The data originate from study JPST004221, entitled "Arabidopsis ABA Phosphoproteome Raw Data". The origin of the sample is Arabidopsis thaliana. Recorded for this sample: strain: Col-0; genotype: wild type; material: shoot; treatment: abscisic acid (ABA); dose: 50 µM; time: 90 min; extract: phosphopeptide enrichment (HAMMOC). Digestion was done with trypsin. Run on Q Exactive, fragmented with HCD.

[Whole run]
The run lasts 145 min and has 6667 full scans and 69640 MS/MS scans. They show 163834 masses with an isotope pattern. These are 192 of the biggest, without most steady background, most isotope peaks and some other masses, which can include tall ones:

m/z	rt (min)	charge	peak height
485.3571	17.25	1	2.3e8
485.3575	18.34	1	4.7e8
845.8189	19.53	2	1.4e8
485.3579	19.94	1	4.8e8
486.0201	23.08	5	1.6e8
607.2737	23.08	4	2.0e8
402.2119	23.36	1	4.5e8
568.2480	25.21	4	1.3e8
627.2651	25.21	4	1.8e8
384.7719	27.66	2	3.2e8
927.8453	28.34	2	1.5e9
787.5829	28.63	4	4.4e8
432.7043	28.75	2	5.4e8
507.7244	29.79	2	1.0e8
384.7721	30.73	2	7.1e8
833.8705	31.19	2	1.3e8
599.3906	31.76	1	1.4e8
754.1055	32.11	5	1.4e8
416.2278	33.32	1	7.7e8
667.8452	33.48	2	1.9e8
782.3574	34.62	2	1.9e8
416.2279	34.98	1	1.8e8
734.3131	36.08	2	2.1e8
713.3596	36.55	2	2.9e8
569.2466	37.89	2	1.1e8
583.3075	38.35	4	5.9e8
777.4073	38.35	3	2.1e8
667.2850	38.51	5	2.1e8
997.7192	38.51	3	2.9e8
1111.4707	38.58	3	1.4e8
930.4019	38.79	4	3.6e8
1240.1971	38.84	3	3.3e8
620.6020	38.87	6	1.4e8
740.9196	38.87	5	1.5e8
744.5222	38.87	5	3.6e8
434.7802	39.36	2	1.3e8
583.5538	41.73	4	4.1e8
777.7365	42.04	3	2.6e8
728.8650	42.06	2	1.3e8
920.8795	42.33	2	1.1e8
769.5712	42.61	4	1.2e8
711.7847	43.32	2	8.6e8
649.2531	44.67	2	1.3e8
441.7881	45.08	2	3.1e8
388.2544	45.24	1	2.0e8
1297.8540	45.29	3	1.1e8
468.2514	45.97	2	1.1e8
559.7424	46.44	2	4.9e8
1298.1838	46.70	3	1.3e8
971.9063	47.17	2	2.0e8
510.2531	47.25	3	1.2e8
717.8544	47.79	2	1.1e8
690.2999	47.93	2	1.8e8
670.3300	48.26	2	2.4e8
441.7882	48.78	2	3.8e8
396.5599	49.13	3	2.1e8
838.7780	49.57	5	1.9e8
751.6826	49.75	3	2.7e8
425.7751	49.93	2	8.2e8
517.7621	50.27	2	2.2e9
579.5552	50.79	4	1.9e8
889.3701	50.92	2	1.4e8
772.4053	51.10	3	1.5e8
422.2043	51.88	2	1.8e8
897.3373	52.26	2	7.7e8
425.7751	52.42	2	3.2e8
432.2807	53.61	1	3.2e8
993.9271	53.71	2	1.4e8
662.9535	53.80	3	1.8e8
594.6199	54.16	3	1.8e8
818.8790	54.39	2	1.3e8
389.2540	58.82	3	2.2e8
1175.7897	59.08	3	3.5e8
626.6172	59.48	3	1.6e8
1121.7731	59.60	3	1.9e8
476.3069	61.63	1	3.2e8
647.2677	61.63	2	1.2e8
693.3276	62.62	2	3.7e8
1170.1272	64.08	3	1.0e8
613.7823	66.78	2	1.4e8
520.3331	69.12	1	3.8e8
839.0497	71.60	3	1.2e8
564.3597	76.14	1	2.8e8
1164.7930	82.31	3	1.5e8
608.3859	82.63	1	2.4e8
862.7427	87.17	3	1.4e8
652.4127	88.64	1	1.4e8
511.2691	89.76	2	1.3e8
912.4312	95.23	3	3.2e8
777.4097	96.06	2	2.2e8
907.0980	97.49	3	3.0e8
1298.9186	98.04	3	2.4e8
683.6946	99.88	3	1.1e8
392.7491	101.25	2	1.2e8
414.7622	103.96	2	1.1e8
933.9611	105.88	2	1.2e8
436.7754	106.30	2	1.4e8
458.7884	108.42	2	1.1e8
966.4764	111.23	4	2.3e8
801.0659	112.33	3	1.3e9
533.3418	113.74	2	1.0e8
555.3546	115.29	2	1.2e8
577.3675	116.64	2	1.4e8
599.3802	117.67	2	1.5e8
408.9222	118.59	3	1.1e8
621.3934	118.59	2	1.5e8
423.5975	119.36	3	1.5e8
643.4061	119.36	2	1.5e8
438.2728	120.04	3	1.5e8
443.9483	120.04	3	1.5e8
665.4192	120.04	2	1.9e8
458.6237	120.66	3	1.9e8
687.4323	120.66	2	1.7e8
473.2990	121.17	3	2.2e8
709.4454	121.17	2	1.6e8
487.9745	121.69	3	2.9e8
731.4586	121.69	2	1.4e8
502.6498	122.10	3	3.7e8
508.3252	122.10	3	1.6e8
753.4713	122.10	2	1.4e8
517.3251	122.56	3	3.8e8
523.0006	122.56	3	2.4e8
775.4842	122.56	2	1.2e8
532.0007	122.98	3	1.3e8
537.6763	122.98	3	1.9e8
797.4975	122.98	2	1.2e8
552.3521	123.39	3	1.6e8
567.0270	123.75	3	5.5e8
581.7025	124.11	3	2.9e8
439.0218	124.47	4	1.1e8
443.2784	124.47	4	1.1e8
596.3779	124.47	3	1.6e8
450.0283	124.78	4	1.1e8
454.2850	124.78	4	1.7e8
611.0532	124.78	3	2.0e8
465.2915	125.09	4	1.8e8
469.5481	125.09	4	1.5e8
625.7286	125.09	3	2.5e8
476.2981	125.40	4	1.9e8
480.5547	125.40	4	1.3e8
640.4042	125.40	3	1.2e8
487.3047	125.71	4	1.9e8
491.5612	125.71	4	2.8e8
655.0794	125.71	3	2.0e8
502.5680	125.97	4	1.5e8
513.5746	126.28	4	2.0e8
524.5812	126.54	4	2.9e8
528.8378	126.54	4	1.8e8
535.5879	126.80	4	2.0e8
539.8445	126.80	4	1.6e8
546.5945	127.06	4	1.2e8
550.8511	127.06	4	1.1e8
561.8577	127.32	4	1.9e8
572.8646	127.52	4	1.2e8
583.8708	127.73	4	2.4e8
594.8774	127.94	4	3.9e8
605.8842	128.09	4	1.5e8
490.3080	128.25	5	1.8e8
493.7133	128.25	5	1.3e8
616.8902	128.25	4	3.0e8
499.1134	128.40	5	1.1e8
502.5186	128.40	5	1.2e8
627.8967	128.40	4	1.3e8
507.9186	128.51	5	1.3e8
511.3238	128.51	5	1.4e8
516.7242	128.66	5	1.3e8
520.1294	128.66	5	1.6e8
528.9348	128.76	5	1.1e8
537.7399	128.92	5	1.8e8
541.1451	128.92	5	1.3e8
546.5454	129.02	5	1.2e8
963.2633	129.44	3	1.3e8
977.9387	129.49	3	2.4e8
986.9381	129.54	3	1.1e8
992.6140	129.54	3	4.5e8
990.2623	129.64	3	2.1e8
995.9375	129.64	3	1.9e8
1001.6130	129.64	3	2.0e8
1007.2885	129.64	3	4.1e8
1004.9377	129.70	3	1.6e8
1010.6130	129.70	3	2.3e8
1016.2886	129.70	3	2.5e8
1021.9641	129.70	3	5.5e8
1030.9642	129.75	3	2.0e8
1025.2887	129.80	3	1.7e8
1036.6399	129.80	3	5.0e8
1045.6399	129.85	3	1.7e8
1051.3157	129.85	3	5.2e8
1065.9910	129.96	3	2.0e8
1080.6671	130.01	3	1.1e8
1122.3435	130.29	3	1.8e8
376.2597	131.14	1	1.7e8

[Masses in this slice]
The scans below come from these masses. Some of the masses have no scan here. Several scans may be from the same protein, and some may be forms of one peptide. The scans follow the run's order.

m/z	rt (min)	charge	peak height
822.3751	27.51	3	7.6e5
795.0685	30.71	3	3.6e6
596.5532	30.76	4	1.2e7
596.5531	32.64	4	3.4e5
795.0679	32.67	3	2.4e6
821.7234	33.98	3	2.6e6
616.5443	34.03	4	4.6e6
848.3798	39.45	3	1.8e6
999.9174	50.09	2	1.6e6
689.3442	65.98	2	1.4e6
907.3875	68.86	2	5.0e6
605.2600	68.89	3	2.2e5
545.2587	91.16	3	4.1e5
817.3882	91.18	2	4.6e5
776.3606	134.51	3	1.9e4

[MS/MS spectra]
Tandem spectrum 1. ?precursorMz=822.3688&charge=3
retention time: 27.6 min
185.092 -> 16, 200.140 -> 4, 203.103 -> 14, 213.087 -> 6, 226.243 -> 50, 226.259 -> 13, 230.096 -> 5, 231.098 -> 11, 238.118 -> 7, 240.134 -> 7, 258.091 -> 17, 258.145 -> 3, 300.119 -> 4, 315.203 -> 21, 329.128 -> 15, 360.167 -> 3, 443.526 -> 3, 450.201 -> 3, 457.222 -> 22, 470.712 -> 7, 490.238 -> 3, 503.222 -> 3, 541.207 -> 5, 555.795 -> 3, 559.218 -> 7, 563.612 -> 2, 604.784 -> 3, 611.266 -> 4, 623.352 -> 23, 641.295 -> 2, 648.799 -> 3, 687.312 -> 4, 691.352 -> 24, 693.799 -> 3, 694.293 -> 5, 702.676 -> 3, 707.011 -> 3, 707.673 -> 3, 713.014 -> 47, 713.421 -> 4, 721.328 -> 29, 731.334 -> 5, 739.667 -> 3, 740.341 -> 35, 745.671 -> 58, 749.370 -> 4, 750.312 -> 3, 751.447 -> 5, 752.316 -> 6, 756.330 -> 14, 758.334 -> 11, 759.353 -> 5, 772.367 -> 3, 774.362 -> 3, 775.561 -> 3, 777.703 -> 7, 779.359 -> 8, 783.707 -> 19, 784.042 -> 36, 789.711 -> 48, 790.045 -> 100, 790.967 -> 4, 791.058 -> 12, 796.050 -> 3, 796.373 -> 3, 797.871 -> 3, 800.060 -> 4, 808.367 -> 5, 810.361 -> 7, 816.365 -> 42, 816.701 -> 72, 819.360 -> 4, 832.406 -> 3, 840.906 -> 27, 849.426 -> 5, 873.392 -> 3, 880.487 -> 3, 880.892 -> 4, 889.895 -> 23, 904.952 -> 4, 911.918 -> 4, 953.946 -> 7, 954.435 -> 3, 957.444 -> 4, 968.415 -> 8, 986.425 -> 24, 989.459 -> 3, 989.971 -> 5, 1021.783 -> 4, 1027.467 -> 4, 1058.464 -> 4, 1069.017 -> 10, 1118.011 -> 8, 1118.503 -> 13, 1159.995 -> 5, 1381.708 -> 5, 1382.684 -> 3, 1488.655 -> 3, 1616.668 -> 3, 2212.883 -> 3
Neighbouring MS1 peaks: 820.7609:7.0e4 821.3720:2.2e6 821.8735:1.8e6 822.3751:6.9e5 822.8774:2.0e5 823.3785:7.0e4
Best match: ETPC[Carbamidomethyl]AKPSDPSSTEEKPAAS[Phospho]PAK
Confidence in the match: firm
Also possible: -
Matched peaks: 315.203 y3 | 721.328 y7 | 849.426 y8 | 604.784 y11++ | 740.341 y14++ | 889.895 y17++ | 953.946 y18++ | 989.459 y19++ | 1118.011 y21++ | 745.671 y21+++ | 779.359 y22+++ | 231.098 b2 | 559.218 b5 | 687.312 b6 | 986.425 b9 | 1616.668 b15 | 1159.995 b22++ | 200.140 y2-H2O | 623.352 y7-H3PO4 | 751.447 y8-H3PO4 | 880.487 y9-H3PO4 | 555.795 y11-H3PO4++ | 1381.708 y14-H3PO4 | 691.352 y14-H3PO4++ | 731.334 y14-H2O++ | 840.906 y17-H3PO4++ | 880.892 y17-H2O++ | 904.952 y18-H3PO4++ | 1069.017 y21-H3PO4++ | 213.087 b2-H2O | 541.207 b5-H2O | 968.415 b9-H2O | 203.103 a2 | 789.711 precursor-H3PO4+++ | 816.365 precursor-H2O+++ | 816.701 precursor-NH3+++ | 185.092 PS internal | 230.096 PC[Carbamidomethyl]-CO internal | 240.134 PAA internal | 258.091 PC[Carbamidomethyl] internal | 258.145 EK internal | 300.119 PSD internal | 329.128 PC[Carbamidomethyl]A internal | 457.222 PC[Carbamidomethyl]AK internal | 790.045 precursor-H3PO4+++ isotope

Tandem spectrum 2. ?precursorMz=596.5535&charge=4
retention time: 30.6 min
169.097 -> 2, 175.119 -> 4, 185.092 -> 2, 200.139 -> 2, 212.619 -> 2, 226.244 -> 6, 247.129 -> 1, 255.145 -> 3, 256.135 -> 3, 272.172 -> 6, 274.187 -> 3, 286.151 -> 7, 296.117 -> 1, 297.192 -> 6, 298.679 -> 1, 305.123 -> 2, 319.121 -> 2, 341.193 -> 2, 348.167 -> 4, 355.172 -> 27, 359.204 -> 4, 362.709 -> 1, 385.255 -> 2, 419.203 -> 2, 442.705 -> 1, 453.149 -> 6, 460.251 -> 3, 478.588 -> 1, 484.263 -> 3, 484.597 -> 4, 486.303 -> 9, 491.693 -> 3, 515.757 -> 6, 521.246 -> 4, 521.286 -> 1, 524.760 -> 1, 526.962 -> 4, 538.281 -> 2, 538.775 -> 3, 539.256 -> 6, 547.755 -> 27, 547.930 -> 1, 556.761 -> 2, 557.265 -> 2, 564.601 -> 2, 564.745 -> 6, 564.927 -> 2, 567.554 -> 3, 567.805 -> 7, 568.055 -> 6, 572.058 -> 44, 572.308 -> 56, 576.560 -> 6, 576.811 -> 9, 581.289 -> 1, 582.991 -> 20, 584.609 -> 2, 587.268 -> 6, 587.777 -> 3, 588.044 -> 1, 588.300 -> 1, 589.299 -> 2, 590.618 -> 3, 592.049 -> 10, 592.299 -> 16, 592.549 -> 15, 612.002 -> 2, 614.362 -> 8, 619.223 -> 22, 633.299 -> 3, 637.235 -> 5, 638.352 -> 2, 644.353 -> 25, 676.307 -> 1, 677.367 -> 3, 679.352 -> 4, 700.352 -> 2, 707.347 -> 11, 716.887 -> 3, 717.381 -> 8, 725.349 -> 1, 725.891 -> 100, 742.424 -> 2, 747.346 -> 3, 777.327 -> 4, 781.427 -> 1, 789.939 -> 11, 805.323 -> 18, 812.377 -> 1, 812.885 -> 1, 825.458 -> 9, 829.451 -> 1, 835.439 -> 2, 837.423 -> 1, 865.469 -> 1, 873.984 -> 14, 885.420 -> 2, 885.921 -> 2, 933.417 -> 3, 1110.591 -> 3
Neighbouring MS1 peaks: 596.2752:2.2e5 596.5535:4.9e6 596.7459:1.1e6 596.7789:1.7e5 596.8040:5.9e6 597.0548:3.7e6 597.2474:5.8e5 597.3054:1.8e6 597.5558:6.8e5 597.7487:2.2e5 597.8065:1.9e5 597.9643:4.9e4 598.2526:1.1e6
Best match: RES[Phospho]PSPAKPSRPSPSQQTIPR
Confidence in the match: firm
Also possible: -
Matched peaks: 175.119 y1 | 272.172 y2 | 385.255 y3 | 486.303 y4 | 614.362 y5 | 742.424 y6 | 829.451 y7 | 1110.591 y10 | 677.367 y12++ | 725.891 y13++ | 484.263 y13+++ | 789.939 y14++ | 526.962 y14+++ | 825.458 y15++ | 873.984 y16++ | 582.991 y16+++ | 612.002 y17+++ | 644.353 y18+++ | 286.151 b2 | 453.149 b3 | 637.235 b5 | 319.121 b5++ | 805.323 b7 | 933.417 b8 | 547.930 b15+++ | 885.420 b16++ | 590.618 b16+++ | 633.299 b17+++ | 255.145 y2-NH3 | 298.679 y5-H2O++ | 362.709 y6-H2O++ | 716.887 y13-H2O++ | 717.381 y13-NH3++ | 781.427 y14-NH3++ | 865.469 y16-NH3++ | 355.172 b3-H3PO4 | 539.256 b5-H3PO4 | 619.223 b5-H2O | 707.347 b7-H3PO4 | 835.439 b8-H3PO4 | 812.885 b15-NH3++ | 777.327 a7 | 572.058 precursor-H3PO4++++ | 592.049 precursor-H2O++++ | 592.299 precursor-NH3++++ | 169.097 PA internal | 185.092 PS internal | 200.139 AK internal | 297.192 PAK internal | 341.193 PSR internal | 484.597 y13+++ isotope | 572.308 precursor-H3PO4++++ isotope | 592.549 precursor-NH3++++ isotope | 885.921 b16++ isotope

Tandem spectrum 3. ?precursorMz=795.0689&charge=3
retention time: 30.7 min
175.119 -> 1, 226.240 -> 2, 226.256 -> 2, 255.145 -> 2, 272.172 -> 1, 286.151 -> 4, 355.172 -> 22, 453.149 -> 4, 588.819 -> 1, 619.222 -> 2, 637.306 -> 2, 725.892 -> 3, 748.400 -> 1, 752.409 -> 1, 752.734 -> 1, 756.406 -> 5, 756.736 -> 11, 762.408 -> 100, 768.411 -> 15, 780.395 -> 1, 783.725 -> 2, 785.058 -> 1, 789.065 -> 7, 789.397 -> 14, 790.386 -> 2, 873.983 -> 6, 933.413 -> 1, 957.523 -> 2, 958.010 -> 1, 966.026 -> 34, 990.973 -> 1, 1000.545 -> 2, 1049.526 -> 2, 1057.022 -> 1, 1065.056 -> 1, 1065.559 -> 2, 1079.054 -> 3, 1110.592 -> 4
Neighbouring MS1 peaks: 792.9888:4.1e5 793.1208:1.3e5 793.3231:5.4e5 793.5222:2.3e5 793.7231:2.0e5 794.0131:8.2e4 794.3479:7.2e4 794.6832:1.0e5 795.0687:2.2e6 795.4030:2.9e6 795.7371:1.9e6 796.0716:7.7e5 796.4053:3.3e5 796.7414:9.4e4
Same neutral mass as scan 2, in a different charge state and at about the same time. Shared peaks include that scan's b2, b3, b8, y1, y2, y10, y13++ and y16++.
Best match: RES[Phospho]PSPAKPSRPSPSQQTIPR
Confidence in the match: good
Also possible: -
Matched peaks: 175.119 y1 | 272.172 y2 | 1110.592 y10 | 725.892 y13++ | 873.983 y16++ | 966.026 y18++ | 1049.526 y19++ | 286.151 b2 | 453.149 b3 | 933.413 b8 | 637.306 b11++ | 255.145 y2-NH3 | 1000.545 y19-H3PO4++ | 1065.056 y20-H3PO4++ | 355.172 b3-H3PO4 | 619.222 b5-H2O | 990.973 b18-H2O++ | 762.408 precursor-H3PO4+++ | 789.065 precursor-H2O+++ | 789.397 precursor-NH3+++ | 1065.559 y20-H3PO4++ isotope

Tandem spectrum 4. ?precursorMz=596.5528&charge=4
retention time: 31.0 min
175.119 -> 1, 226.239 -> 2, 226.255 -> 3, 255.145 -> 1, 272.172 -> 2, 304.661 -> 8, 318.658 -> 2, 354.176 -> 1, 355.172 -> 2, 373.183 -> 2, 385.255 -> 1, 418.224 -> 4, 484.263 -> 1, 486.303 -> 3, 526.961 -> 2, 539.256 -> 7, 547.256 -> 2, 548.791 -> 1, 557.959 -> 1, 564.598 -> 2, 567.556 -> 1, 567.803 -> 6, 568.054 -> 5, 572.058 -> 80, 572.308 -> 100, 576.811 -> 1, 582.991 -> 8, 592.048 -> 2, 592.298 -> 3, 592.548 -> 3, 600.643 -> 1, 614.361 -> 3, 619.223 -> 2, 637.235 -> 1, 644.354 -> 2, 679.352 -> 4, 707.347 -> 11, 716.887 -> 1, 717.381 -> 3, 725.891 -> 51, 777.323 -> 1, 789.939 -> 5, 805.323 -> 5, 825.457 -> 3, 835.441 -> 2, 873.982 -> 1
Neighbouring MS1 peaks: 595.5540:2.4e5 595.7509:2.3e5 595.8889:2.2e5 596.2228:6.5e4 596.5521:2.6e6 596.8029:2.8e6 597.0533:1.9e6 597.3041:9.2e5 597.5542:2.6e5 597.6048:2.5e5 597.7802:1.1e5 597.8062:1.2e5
Same neutral mass as scan 3, at another charge and at about the same time. A modification may sit on another residue here, which would move the fragments between the two sites. The peaks in common include scan 3's y1, y2, y13++ and y16++.
Best match: RESPS[Phospho]PAKPSRPSPSQQTIPR
Confidence in the match: fair
Also possible: RES[Phospho]PSPAKPSRPSPSQQTIPR [speculative]
The doubt is over which residue is modified.
Matched peaks, taking the likeliest candidate: 175.119 y1 | 272.172 y2 | 385.255 y3 | 486.303 y4 | 614.361 y5 | 725.891 y13++ | 484.263 y13+++ | 789.939 y14++ | 526.961 y14+++ | 825.457 y15++ | 873.982 y16++ | 582.991 y16+++ | 373.183 b3 | 637.235 b5 | 805.323 b7 | 255.145 y2-NH3 | 716.887 y13-H2O++ | 717.381 y13-NH3++ | 355.172 b3-H2O | 539.256 b5-H3PO4 | 619.223 b5-H2O | 318.658 b6-H3PO4++ | 707.347 b7-H3PO4 | 354.176 b7-H3PO4++ | 835.441 b8-H3PO4 | 418.224 b8-H3PO4++ | 777.323 a7 | 572.058 precursor-H3PO4++++ | 592.048 precursor-H2O++++ | 592.298 precursor-NH3++++ | 572.308 precursor-H3PO4++++ isotope | 592.548 precursor-NH3++++ isotope

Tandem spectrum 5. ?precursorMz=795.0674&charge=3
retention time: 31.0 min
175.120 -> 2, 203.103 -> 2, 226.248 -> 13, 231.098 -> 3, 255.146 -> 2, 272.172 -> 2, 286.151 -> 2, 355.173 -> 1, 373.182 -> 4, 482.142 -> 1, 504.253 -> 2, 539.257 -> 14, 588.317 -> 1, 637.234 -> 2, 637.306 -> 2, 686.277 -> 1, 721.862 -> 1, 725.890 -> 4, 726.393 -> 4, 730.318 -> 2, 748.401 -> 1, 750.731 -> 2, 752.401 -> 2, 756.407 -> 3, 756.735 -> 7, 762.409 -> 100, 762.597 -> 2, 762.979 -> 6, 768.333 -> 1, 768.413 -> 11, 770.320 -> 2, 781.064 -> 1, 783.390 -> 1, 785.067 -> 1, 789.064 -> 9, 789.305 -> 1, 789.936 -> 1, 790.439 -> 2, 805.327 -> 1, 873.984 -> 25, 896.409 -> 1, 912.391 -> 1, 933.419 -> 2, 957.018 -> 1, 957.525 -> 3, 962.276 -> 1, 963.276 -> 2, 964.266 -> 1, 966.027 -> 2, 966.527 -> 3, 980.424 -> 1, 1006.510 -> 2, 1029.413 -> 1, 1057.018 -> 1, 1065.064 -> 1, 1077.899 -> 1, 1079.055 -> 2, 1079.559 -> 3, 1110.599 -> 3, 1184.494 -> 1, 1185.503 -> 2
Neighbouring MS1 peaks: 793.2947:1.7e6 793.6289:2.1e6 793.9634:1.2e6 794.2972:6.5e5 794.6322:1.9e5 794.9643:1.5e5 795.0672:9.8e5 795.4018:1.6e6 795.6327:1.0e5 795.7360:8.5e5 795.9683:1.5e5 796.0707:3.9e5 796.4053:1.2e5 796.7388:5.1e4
Same precursor as scan 3 and at about the same time. A modification may sit on another residue here, which would move the fragments between the two sites. The peaks in common include scan 3's b2, b8, b11++, y1, y2, y10, y13++ and y16++.
Best match: RESPS[Phospho]PAKPSRPSPSQQTIPR
Confidence in the match: good
Also possible: RES[Phospho]PSPAKPSRPSPSQQTIPR [speculative]
The doubt is over which residue is modified.
Matched peaks, taking the likeliest candidate: 175.120 y1 | 272.172 y2 | 1110.599 y10 | 725.890 y13++ | 789.936 y14++ | 873.984 y16++ | 286.151 b2 | 373.182 b3 | 637.234 b5 | 805.327 b7 | 933.419 b8 | 637.306 b11++ | 255.146 y2-NH3 | 957.018 y18-H3PO4++ | 1065.064 y20-H3PO4++ | 355.173 b3-H2O | 539.257 b5-H3PO4 | 588.317 b11-H3PO4++ | 762.409 precursor-H3PO4+++ | 789.064 precursor-H2O+++ | 726.393 y13++ isotope | 790.439 y14++ isotope

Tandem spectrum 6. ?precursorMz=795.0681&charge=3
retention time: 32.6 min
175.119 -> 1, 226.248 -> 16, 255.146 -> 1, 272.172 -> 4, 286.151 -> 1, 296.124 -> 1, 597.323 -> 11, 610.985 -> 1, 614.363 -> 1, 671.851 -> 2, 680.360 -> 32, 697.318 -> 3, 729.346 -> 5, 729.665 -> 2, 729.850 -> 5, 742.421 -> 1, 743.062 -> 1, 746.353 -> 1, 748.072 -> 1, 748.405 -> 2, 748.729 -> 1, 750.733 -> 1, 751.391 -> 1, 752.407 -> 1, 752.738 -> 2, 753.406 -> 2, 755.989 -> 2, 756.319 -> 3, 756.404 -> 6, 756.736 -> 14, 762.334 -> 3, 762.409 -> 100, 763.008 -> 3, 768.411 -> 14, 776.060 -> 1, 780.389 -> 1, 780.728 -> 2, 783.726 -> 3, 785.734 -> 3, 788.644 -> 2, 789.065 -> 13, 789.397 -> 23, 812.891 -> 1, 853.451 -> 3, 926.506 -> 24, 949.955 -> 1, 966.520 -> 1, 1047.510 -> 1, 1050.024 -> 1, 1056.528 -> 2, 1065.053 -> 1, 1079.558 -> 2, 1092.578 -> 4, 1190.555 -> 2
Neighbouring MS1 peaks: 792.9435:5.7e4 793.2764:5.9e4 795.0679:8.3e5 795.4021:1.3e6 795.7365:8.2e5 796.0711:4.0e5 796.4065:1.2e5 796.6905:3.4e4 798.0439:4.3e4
The same precursor as scan 5, but 2 min later. A modification may sit on another residue here, which would move the fragments between the two sites. The peaks in common include that scan's b2, y1 and y2.
Best match: RESPSPAKPSRPS[Phospho]PSQQTIPR
Confidence in the match: good
Also possible: -
Matched peaks: 175.119 y1 | 272.172 y2 | 614.363 y5 | 742.421 y6 | 926.506 y8 | 1190.555 y10 | 286.151 b2 | 853.451 b8 | 597.323 b11++ | 729.346 b13++ | 1056.528 b19++ | 255.146 y2-NH3 | 1092.578 y10-H3PO4 | 1065.053 y20-H3PO4++ | 680.360 b13-H3PO4++ | 1047.510 b19-H2O++ | 762.409 precursor-H3PO4+++ | 789.065 precursor-H2O+++ | 789.397 precursor-NH3+++ | 729.850 b13++ isotope

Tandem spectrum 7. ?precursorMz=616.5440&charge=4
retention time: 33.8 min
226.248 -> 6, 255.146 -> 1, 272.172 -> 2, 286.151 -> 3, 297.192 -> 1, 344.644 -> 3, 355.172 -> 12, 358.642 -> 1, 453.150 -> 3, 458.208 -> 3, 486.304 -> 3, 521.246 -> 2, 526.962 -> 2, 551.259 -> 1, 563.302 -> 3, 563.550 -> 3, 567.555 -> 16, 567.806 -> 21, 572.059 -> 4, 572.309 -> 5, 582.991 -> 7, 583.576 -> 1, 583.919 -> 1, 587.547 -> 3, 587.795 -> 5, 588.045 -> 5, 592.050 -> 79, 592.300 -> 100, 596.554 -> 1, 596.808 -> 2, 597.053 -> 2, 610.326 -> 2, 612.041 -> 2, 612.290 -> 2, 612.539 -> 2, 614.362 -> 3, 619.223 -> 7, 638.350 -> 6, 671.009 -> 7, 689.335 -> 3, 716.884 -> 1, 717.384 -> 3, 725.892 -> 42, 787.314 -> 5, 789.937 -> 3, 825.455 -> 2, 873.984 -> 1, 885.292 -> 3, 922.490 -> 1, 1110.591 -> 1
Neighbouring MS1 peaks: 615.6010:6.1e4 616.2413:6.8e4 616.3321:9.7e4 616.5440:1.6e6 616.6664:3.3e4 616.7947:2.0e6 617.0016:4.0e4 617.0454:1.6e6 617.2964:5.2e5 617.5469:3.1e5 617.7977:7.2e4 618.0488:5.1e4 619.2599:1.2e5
Against scan 2, this peptide measures about 79.96 Da heavier. Shared peaks include scan 2's y5, y10, y13++, y14++, y14+++, y15++, y16++ and y16+++. Shifted by that mass, divided by the ion's charge: scan 2's b7 to 885.292, y18+++ to 671.009.
Best match: RES[Phospho]PS[Phospho]PAKPSRPSPSQQTIPR
Confidence in the match: firm
Also possible: -
Matched peaks: 272.172 y2 | 486.304 y4 | 614.362 y5 | 1110.591 y10 | 725.892 y13++ | 789.937 y14++ | 526.962 y14+++ | 825.455 y15++ | 873.984 y16++ | 582.991 y16+++ | 671.009 y18+++ | 286.151 b2 | 453.150 b3 | 885.292 b7 | 255.146 y2-NH3 | 716.884 y13-H2O++ | 717.384 y13-NH3++ | 355.172 b3-H3PO4 | 619.223 b5-H3PO4 | 358.642 b6-H3PO4++ | 787.314 b7-H3PO4 | 458.208 b8-H3PO4++ | 592.050 precursor-H3PO4++++ | 612.041 precursor-H2O++++ | 612.290 precursor-NH3++++ | 297.192 PAK internal | 592.300 precursor-H3PO4++++ isotope | 612.539 precursor-NH3++++ isotope

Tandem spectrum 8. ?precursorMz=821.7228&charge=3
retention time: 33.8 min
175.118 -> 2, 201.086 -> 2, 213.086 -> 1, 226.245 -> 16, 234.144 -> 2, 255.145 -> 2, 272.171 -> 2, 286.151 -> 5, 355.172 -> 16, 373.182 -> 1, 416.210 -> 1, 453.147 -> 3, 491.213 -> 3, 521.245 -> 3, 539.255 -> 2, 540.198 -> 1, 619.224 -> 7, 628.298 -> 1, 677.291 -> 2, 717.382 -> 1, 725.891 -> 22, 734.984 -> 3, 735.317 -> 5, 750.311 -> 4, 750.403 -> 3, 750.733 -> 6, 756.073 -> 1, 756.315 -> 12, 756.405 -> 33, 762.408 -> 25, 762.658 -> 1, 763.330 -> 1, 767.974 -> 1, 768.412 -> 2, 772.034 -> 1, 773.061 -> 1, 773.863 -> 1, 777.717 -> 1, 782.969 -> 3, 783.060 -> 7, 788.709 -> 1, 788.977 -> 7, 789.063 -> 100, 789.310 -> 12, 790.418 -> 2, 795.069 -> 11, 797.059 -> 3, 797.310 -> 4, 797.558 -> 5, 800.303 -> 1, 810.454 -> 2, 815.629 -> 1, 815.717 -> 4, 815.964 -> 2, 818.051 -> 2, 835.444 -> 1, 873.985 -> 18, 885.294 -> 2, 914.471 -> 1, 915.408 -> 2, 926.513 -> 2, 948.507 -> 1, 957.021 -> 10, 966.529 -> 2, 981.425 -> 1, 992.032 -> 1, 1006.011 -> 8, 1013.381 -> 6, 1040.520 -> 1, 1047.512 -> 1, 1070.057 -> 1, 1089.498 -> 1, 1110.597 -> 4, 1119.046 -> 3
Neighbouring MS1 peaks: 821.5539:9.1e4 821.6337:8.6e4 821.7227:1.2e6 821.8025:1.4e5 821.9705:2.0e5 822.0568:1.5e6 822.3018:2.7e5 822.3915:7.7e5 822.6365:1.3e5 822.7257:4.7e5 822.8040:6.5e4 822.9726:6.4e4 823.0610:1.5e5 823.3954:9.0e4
The same neutral mass as scan 7, in a different charge state and at about the same time. The peaks in common include scan 7's b2, b3, b7, y2, y10, y13++ and y16++.
Best match: RES[Phospho]PS[Phospho]PAKPSRPSPSQQTIPR
Confidence in the match: good
Also possible: -
Matched peaks: 175.118 y1 | 272.171 y2 | 926.513 y8 | 1110.597 y10 | 725.891 y13++ | 873.985 y16++ | 1006.011 y18++ | 1089.498 y19++ | 286.151 b2 | 453.147 b3 | 885.294 b7 | 1013.381 b8 | 677.291 b11++ | 255.145 y2-NH3 | 717.382 y13-NH3++ | 957.021 y18-H3PO4++ | 1040.520 y19-H3PO4++ | 355.172 b3-H3PO4 | 619.224 b5-H3PO4 | 915.408 b8-H3PO4 | 628.298 b11-H3PO4++ | 1047.512 b19-H3PO4++ | 789.063 precursor-H3PO4+++ | 815.717 precursor-H2O+++

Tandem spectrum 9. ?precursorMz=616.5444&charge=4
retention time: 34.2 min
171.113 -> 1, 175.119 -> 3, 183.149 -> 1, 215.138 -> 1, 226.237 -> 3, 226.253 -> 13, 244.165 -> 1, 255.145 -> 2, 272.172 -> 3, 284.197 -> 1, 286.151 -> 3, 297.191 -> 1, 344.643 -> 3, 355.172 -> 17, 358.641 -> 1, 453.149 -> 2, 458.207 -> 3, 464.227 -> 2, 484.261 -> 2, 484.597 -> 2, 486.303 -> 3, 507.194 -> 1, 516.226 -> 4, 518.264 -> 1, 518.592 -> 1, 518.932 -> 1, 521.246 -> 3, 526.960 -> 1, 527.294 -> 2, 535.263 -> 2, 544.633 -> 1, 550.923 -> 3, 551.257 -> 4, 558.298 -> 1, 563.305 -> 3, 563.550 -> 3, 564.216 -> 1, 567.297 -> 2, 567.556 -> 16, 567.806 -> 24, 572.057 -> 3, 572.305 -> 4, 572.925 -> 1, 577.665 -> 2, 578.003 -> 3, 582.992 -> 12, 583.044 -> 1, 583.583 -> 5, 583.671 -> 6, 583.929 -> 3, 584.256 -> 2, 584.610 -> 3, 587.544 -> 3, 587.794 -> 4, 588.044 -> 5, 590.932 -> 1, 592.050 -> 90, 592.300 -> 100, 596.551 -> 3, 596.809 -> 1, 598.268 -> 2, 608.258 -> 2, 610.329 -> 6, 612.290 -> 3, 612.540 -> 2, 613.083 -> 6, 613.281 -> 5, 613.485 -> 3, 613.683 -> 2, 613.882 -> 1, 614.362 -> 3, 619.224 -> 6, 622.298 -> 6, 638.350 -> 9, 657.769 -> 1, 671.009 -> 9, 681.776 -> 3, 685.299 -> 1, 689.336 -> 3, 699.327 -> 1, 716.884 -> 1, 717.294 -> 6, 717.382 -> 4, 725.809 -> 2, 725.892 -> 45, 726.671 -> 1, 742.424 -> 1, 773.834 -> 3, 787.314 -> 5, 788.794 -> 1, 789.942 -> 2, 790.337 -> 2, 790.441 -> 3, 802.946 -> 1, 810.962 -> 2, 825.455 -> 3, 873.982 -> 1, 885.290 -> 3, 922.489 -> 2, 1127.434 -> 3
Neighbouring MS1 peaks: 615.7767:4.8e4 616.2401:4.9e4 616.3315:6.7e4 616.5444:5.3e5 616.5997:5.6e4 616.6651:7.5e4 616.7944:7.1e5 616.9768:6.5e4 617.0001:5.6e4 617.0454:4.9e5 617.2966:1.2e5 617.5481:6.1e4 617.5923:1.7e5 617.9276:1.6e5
The same precursor as scan 7 and at about the same time. Shared peaks include scan 7's y5, y13++, y14++, y14+++, y15++, y16++, y16+++ and y18+++.
Best match: RES[Phospho]PS[Phospho]PAKPSRPSPSQQTIPR
Confidence in the match: firm
Also possible: -
Matched peaks: 175.119 y1 | 272.172 y2 | 486.303 y4 | 614.362 y5 | 742.424 y6 | 725.892 y13++ | 484.261 y13+++ | 789.942 y14++ | 526.960 y14+++ | 825.455 y15++ | 873.982 y16++ | 582.992 y16+++ | 671.009 y18+++ | 726.671 y19+++ | 286.151 b2 | 453.149 b3 | 885.290 b7 | 507.194 b8++ | 725.809 b12++ | 255.145 y2-NH3 | 716.884 y13-H2O++ | 717.382 y13-NH3++ | 355.172 b3-H3PO4 | 619.224 b5-H3PO4 | 358.641 b6-H3PO4++ | 787.314 b7-H3PO4 | 458.207 b8-H3PO4++ | 592.050 precursor-H3PO4++++ | 612.290 precursor-NH3++++ | 215.138 TI internal | 297.191 PAK internal | 484.597 y13+++ isotope | 527.294 y14+++ isotope | 592.300 precursor-H3PO4++++ isotope | 612.540 precursor-NH3++++ isotope | 790.441 y14++ isotope

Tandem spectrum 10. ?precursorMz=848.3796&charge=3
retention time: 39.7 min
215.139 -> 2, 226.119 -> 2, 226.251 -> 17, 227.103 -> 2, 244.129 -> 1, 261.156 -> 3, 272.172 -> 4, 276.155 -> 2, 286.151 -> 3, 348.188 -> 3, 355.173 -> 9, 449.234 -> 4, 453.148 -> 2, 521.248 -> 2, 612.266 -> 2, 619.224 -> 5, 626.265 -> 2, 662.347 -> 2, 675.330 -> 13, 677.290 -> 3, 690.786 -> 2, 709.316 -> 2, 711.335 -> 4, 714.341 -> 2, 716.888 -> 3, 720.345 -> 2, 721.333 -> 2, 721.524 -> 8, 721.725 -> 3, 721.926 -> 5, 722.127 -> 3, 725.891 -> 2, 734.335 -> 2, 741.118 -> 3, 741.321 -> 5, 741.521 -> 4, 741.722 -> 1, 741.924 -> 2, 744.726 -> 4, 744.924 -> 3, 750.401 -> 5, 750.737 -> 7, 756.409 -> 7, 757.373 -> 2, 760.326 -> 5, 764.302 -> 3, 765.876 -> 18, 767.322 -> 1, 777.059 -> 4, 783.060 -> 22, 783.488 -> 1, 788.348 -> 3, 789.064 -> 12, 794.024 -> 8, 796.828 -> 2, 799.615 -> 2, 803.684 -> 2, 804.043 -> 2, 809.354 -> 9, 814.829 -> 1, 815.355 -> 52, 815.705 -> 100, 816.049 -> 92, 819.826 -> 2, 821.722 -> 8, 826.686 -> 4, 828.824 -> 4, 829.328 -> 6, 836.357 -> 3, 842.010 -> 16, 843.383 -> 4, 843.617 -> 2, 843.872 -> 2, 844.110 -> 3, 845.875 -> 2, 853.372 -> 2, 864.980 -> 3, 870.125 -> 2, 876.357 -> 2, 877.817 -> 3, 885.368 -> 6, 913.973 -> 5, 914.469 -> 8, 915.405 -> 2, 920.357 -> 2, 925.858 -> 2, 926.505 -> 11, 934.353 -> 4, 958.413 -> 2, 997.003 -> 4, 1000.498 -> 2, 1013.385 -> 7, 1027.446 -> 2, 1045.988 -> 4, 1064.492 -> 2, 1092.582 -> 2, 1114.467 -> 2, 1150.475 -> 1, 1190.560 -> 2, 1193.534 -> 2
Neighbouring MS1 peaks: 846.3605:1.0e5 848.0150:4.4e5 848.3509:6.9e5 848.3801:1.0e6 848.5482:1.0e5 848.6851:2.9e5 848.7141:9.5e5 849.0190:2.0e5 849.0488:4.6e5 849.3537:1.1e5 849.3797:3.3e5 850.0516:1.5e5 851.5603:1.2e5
Compared with scan 9, the neutral mass is about 79.97 Da heavier. Shared peaks include scan 9's b2, b3 and y2. Moved by the same mass, divided by the ion's charge: scan 9's y13++ to 765.876, y16++ to 913.973.
Best match: RES[Phospho]PS[Phospho]PAKPSRPS[Phospho]PSQQTIPR
Confidence in the match: good
Also possible: -
Matched peaks: 272.172 y2 | 926.505 y8 | 1190.560 y10 | 765.876 y13++ | 913.973 y16++ | 1045.988 y18++ | 286.151 b2 | 453.148 b3 | 1013.385 b8 | 677.290 b11++ | 1092.582 y10-H3PO4 | 716.888 y13-H3PO4++ | 864.980 y16-H3PO4++ | 997.003 y18-H3PO4++ | 355.173 b3-H3PO4 | 619.224 b5-H3PO4 | 915.405 b8-H3PO4 | 760.326 b13-H3PO4++ | 914.469 y16++ isotope

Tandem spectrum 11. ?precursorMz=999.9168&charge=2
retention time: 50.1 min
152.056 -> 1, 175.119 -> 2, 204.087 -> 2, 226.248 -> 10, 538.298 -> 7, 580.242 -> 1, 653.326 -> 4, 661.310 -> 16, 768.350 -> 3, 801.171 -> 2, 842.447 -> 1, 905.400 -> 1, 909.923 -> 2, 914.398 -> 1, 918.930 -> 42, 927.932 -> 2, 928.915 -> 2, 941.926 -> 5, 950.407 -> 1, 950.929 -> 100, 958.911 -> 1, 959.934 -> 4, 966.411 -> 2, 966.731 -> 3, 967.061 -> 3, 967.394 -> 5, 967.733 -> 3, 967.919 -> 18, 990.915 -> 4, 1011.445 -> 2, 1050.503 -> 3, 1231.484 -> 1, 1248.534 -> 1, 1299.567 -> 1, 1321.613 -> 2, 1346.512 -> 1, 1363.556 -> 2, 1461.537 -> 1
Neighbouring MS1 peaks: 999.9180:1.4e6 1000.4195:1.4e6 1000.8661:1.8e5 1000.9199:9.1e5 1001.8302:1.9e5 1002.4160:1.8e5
Best match: TYM[Oxidation]VS[Phospho]PGRQDDDLYSR
Confidence in the match: fair
Also possible: T[Phospho]YM[Oxidation]VSPGRQDDDLYSR [speculative]
The doubt is over which residue is modified.
Matched peaks, taking the likeliest candidate: 175.119 y1 | 538.298 y4 | 653.326 y5 | 768.350 y6 | 1011.445 y8 | 1321.613 y11 | 661.310 y11++ | 1231.484 b10 | 1346.512 b11 | 1461.537 b12 | 580.242 b5-H3PO4 | 1248.534 b11-H3PO4 | 1363.556 b12-H3PO4 | 950.929 precursor-H3PO4++ | 967.919 precursor-CH4SO++ | 990.915 precursor-H2O++

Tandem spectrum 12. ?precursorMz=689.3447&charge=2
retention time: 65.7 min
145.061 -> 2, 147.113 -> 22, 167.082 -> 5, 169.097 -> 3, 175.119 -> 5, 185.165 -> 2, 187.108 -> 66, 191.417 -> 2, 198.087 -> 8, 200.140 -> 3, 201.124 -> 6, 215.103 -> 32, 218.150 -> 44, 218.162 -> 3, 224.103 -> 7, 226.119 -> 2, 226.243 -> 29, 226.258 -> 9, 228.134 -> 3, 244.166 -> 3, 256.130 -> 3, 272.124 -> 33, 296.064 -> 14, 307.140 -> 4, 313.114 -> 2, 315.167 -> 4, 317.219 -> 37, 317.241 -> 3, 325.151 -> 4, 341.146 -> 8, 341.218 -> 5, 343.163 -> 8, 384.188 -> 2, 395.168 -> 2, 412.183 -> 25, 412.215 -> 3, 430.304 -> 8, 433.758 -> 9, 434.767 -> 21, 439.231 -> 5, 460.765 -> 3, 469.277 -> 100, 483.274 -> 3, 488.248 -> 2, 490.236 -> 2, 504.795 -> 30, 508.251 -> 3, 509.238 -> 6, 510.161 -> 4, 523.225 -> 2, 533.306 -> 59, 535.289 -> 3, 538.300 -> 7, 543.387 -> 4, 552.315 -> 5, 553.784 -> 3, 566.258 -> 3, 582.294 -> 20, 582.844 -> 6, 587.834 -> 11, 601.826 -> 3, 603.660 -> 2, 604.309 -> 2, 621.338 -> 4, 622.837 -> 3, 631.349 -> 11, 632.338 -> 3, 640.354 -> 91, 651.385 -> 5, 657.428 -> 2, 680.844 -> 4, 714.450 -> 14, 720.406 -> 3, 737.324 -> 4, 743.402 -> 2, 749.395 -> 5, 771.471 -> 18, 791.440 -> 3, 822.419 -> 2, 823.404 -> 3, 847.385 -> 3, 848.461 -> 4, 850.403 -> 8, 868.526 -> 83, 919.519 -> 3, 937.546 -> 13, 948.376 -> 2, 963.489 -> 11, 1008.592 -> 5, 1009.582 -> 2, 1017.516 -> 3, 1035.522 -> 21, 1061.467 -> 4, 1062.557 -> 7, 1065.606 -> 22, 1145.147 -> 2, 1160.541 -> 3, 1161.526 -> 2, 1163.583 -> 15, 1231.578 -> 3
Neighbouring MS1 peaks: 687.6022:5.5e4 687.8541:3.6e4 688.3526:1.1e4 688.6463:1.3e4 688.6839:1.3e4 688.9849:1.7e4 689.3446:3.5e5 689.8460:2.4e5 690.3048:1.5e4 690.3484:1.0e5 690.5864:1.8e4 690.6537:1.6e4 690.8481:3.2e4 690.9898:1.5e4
Best match: DVGAS[Phospho]PGGNLIVAK
Confidence in the match: firm
Also possible: -
Matched peaks: 147.113 y1 | 218.150 y2 | 317.219 y3 | 430.304 y4 | 543.387 y5 | 657.428 y6 | 714.450 y7 | 771.471 y8 | 868.526 y9 | 434.767 y9++ | 1035.522 y10 | 553.784 y11++ | 1163.583 y12 | 582.294 y12++ | 215.103 b2 | 272.124 b3 | 343.163 b4 | 510.161 b5 | 948.376 b10 | 1061.467 b11 | 1160.541 b12 | 1231.578 b13 | 200.140 y2-H2O | 201.124 y2-NH3 | 937.546 y10-H3PO4 | 1017.516 y10-H2O | 469.277 y10-H3PO4++ | 1008.592 y11-H3PO4 | 504.795 y11-H3PO4++ | 1065.606 y12-H3PO4 | 533.306 y12-H3PO4++ | 582.844 y13-H3PO4++ | 325.151 b4-H2O | 412.183 b5-H3PO4 | 509.238 b6-H3PO4 | 566.258 b7-H3PO4 | 737.324 b9-H3PO4 | 850.403 b10-H3PO4 | 963.489 b11-H3PO4 | 1062.557 b12-H3PO4 | 187.108 a2 | 315.167 a4 | 640.354 precursor-H3PO4++ | 228.134 NL internal | 296.064 GAS[Phospho] internal | 341.218 NLI internal | 439.231 PGGNL internal | 552.315 PGGNLI internal

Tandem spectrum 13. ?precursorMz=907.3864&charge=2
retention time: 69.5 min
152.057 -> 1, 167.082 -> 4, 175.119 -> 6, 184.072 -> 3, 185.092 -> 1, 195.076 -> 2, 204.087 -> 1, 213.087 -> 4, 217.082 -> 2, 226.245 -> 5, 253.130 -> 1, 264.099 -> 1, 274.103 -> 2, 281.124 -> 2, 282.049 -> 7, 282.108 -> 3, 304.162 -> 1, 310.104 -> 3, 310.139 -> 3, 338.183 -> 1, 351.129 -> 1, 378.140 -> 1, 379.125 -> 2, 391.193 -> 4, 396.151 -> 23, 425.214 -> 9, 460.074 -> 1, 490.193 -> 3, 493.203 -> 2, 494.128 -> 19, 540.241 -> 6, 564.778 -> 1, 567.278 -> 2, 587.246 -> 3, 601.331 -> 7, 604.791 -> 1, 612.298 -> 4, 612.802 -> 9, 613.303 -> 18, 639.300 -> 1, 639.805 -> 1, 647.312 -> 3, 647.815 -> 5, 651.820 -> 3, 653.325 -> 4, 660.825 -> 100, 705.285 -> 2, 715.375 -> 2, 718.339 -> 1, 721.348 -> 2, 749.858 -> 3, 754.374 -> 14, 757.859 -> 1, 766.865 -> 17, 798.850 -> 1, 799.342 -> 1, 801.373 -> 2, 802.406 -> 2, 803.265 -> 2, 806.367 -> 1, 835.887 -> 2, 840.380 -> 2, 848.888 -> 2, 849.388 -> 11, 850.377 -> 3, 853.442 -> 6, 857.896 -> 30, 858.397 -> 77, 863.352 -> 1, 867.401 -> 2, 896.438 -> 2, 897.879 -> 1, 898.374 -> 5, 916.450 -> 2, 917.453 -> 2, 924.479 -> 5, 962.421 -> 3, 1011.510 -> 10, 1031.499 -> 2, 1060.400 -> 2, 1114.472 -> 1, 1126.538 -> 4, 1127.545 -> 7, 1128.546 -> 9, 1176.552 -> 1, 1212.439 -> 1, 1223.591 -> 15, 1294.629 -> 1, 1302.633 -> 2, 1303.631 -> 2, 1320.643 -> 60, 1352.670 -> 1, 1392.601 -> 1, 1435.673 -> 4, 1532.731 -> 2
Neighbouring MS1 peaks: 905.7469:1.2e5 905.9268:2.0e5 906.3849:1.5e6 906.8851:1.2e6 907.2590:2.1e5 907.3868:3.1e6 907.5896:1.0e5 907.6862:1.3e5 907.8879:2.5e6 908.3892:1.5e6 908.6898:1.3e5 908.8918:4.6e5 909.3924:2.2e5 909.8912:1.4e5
Best match: NS[Phospho]PDPPDSAVTLDSYR
Confidence in the match: firm
Also possible: -
Matched peaks: 175.119 y1 | 338.183 y2 | 425.214 y3 | 540.241 y4 | 653.325 y5 | 754.374 y6 | 853.442 y7 | 924.479 y8 | 1011.510 y9 | 1126.538 y10 | 1223.591 y11 | 612.298 y11++ | 1320.643 y12 | 660.825 y12++ | 1435.673 y13 | 718.339 y13++ | 1532.731 y14 | 766.865 y14++ | 282.049 b2 | 494.128 b4 | 803.265 b7 | 1060.400 b10 | 1302.633 y12-H2O | 651.820 y12-H2O++ | 757.859 y14-H2O++ | 801.373 y15-H3PO4++ | 184.072 b2-H3PO4 | 281.124 b3-H3PO4 | 396.151 b4-H3PO4 | 493.203 b5-H3PO4 | 705.285 b7-H3PO4 | 863.352 b9-H3PO4 | 962.421 b10-H3PO4 | 1176.552 b12-H3PO4 | 858.397 precursor-H3PO4++ | 898.374 precursor-H2O++ | 185.092 PD-CO internal | 213.087 PD internal | 274.103 DSA internal | 310.139 PDP internal | 567.278 PPDSAV internal | 1303.631 y12-H2O isotope

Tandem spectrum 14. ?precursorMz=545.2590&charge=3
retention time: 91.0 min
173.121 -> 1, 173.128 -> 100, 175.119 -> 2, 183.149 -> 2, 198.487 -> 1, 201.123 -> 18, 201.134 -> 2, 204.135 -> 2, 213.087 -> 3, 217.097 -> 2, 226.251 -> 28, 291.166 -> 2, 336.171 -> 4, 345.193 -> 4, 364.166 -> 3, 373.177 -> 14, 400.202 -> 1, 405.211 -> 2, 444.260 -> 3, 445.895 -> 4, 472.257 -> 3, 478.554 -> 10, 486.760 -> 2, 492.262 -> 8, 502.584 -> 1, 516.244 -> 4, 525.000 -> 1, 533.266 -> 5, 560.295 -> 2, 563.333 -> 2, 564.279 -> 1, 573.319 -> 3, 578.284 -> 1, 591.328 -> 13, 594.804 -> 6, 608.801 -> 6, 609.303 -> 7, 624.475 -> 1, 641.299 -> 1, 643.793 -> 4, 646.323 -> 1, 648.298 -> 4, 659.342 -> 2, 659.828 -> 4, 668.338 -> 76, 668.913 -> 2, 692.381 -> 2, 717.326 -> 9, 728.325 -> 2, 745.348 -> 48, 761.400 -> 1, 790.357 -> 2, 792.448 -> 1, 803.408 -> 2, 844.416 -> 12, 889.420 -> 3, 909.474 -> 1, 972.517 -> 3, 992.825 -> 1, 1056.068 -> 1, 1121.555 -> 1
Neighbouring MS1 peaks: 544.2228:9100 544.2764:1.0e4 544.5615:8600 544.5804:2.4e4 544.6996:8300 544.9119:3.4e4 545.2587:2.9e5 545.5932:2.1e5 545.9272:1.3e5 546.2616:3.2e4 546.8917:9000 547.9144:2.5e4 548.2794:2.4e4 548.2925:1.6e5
Best match: SIFS[Phospho]FKVPDQNSGK
Confidence in the match: firm
Also possible: -
Matched peaks: 204.135 y2 | 291.166 y3 | 405.211 y4 | 533.266 y5 | 648.298 y6 | 745.348 y7 | 373.177 y7++ | 844.416 y8 | 972.517 y9 | 486.760 y9++ | 560.295 y10++ | 643.793 y11++ | 717.326 y12++ | 478.554 y12+++ | 201.123 b2 | 790.357 b6 | 889.420 b7 | 516.244 y5-NH3 | 728.325 y7-NH3 | 594.804 y11-H3PO4++ | 668.338 y12-H3PO4++ | 564.279 b5-H3PO4 | 692.381 b6-H3PO4 | 173.128 a2 | 213.087 PD internal

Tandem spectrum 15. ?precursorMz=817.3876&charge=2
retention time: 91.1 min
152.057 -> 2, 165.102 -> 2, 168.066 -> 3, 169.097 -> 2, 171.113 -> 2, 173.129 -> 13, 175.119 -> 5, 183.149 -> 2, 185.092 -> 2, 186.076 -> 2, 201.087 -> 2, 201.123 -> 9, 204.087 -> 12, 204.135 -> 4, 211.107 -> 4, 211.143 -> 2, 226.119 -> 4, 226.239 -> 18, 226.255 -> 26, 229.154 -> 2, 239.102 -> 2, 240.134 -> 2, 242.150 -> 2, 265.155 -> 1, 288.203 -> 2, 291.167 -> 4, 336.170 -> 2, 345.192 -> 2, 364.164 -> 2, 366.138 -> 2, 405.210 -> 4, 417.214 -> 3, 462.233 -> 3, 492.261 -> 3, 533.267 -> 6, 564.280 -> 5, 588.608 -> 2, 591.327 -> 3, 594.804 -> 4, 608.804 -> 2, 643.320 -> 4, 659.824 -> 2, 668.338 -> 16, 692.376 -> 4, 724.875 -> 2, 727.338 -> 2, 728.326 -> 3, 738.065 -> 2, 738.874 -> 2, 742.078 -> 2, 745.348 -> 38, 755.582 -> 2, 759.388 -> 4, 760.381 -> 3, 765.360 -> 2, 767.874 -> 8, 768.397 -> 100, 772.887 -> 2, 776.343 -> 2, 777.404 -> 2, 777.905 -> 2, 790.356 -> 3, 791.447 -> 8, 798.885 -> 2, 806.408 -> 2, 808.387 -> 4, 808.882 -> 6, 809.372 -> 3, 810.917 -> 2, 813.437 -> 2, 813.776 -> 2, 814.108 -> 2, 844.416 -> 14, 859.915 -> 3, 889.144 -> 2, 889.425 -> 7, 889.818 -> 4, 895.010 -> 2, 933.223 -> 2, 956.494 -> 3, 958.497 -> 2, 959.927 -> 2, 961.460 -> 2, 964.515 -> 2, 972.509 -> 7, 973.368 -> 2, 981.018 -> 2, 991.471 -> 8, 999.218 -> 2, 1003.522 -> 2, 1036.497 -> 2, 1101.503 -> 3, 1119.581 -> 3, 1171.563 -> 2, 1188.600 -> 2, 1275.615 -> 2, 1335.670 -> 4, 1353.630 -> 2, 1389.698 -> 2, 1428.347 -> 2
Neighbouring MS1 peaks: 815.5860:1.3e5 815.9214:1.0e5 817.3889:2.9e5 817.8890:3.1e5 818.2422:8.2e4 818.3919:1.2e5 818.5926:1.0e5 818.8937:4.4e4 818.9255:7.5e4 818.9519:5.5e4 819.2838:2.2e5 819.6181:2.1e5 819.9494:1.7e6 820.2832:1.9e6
The same neutral mass as scan 14, at another charge and at about the same time. Recurring here: scan 14's b7, y2, y3, y4, y5, y7, y8 and y9.
Best match: SIFS[Phospho]FKVPDQNSGK
Confidence in the match: firm
Also possible: -
Matched peaks: 204.135 y2 | 291.167 y3 | 405.210 y4 | 533.267 y5 | 745.348 y7 | 844.416 y8 | 972.509 y9 | 1119.581 y10 | 201.123 b2 | 790.356 b6 | 889.425 b7 | 1101.503 b9 | 727.338 y7-H2O | 728.326 y7-NH3 | 1188.600 y11-H3PO4 | 594.804 y11-H3PO4++ | 1335.670 y12-H3PO4 | 668.338 y12-H3PO4++ | 724.875 y13-H3PO4++ | 765.360 y13-NH3++ | 417.214 b4-H3PO4 | 564.280 b5-H3PO4 | 692.376 b6-H3PO4 | 791.447 b7-H3PO4 | 1003.522 b9-H3PO4 | 173.129 a2 | 768.397 precursor-H3PO4++ | 808.387 precursor-H2O++ | 808.882 precursor-H2O++ isotope

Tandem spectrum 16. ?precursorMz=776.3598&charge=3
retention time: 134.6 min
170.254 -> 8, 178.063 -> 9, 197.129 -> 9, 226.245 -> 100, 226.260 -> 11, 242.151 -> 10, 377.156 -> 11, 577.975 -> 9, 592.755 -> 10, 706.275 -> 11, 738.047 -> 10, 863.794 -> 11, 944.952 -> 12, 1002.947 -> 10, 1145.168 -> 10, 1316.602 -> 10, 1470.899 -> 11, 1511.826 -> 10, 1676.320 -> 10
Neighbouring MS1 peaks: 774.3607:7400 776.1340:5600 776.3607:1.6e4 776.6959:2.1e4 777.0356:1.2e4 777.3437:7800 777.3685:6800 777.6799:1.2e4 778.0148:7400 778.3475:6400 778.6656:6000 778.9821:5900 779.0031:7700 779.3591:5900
Best match: unknown

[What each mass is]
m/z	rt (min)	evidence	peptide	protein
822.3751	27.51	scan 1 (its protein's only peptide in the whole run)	ETPC[Carbamidomethyl]AKPSDPSSTEEKPAAS[Phospho]PAK	HIT-type Zinc finger family protein (A0A1P8B7B4) (rests on one peptide)
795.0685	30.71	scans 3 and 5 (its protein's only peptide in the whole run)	RES[Phospho]PSPAKPSRPSPSQQTIPR	MED26C (rests on one peptide)
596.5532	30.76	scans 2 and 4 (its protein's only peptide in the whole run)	RES[Phospho]PSPAKPSRPSPSQQTIPR	MED26C (rests on one peptide)
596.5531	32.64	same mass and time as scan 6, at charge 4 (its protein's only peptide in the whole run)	RESPSPAKPSRPS[Phospho]PSQQTIPR	MED26C (rests on one peptide)
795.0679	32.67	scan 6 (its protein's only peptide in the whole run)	RESPSPAKPSRPS[Phospho]PSQQTIPR	MED26C (rests on one peptide)
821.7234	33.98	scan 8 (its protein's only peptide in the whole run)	RES[Phospho]PS[Phospho]PAKPSRPSPSQQTIPR	MED26C (rests on one peptide)
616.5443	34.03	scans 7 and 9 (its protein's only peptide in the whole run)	RES[Phospho]PS[Phospho]PAKPSRPSPSQQTIPR	MED26C (rests on one peptide)
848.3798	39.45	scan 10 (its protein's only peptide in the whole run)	RES[Phospho]PS[Phospho]PAKPSRPS[Phospho]PSQQTIPR	MED26C (rests on one peptide)
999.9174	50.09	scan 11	TYM[Oxidation]VS[Phospho]PGRQDDDLYSR (site uncertain)	DCD (Development and Cell Death) domain protein (F4IUS3)
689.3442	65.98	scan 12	DVGAS[Phospho]PGGNLIVAK	DCD (Development and Cell Death) domain protein (F4IUS3)
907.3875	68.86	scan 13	NS[Phospho]PDPPDSAVTLDSYR	DCD (Development and Cell Death) domain protein (F4IUS3)
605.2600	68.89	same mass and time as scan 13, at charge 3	NS[Phospho]PDPPDSAVTLDSYR	DCD (Development and Cell Death) domain protein (F4IUS3)
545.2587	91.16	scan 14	SIFS[Phospho]FKVPDQNSGK	VDAC1
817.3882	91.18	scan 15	SIFS[Phospho]FKVPDQNSGK	VDAC1
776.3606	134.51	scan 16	not assigned	-

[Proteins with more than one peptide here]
- Scans 11, 12 and 13: 3 peptides of DCD (Development and Cell Death) domain protein (At2g32910, F4IUS3). These scans cover residues 233-246, 598-613 and 631-646 of its 691 residues.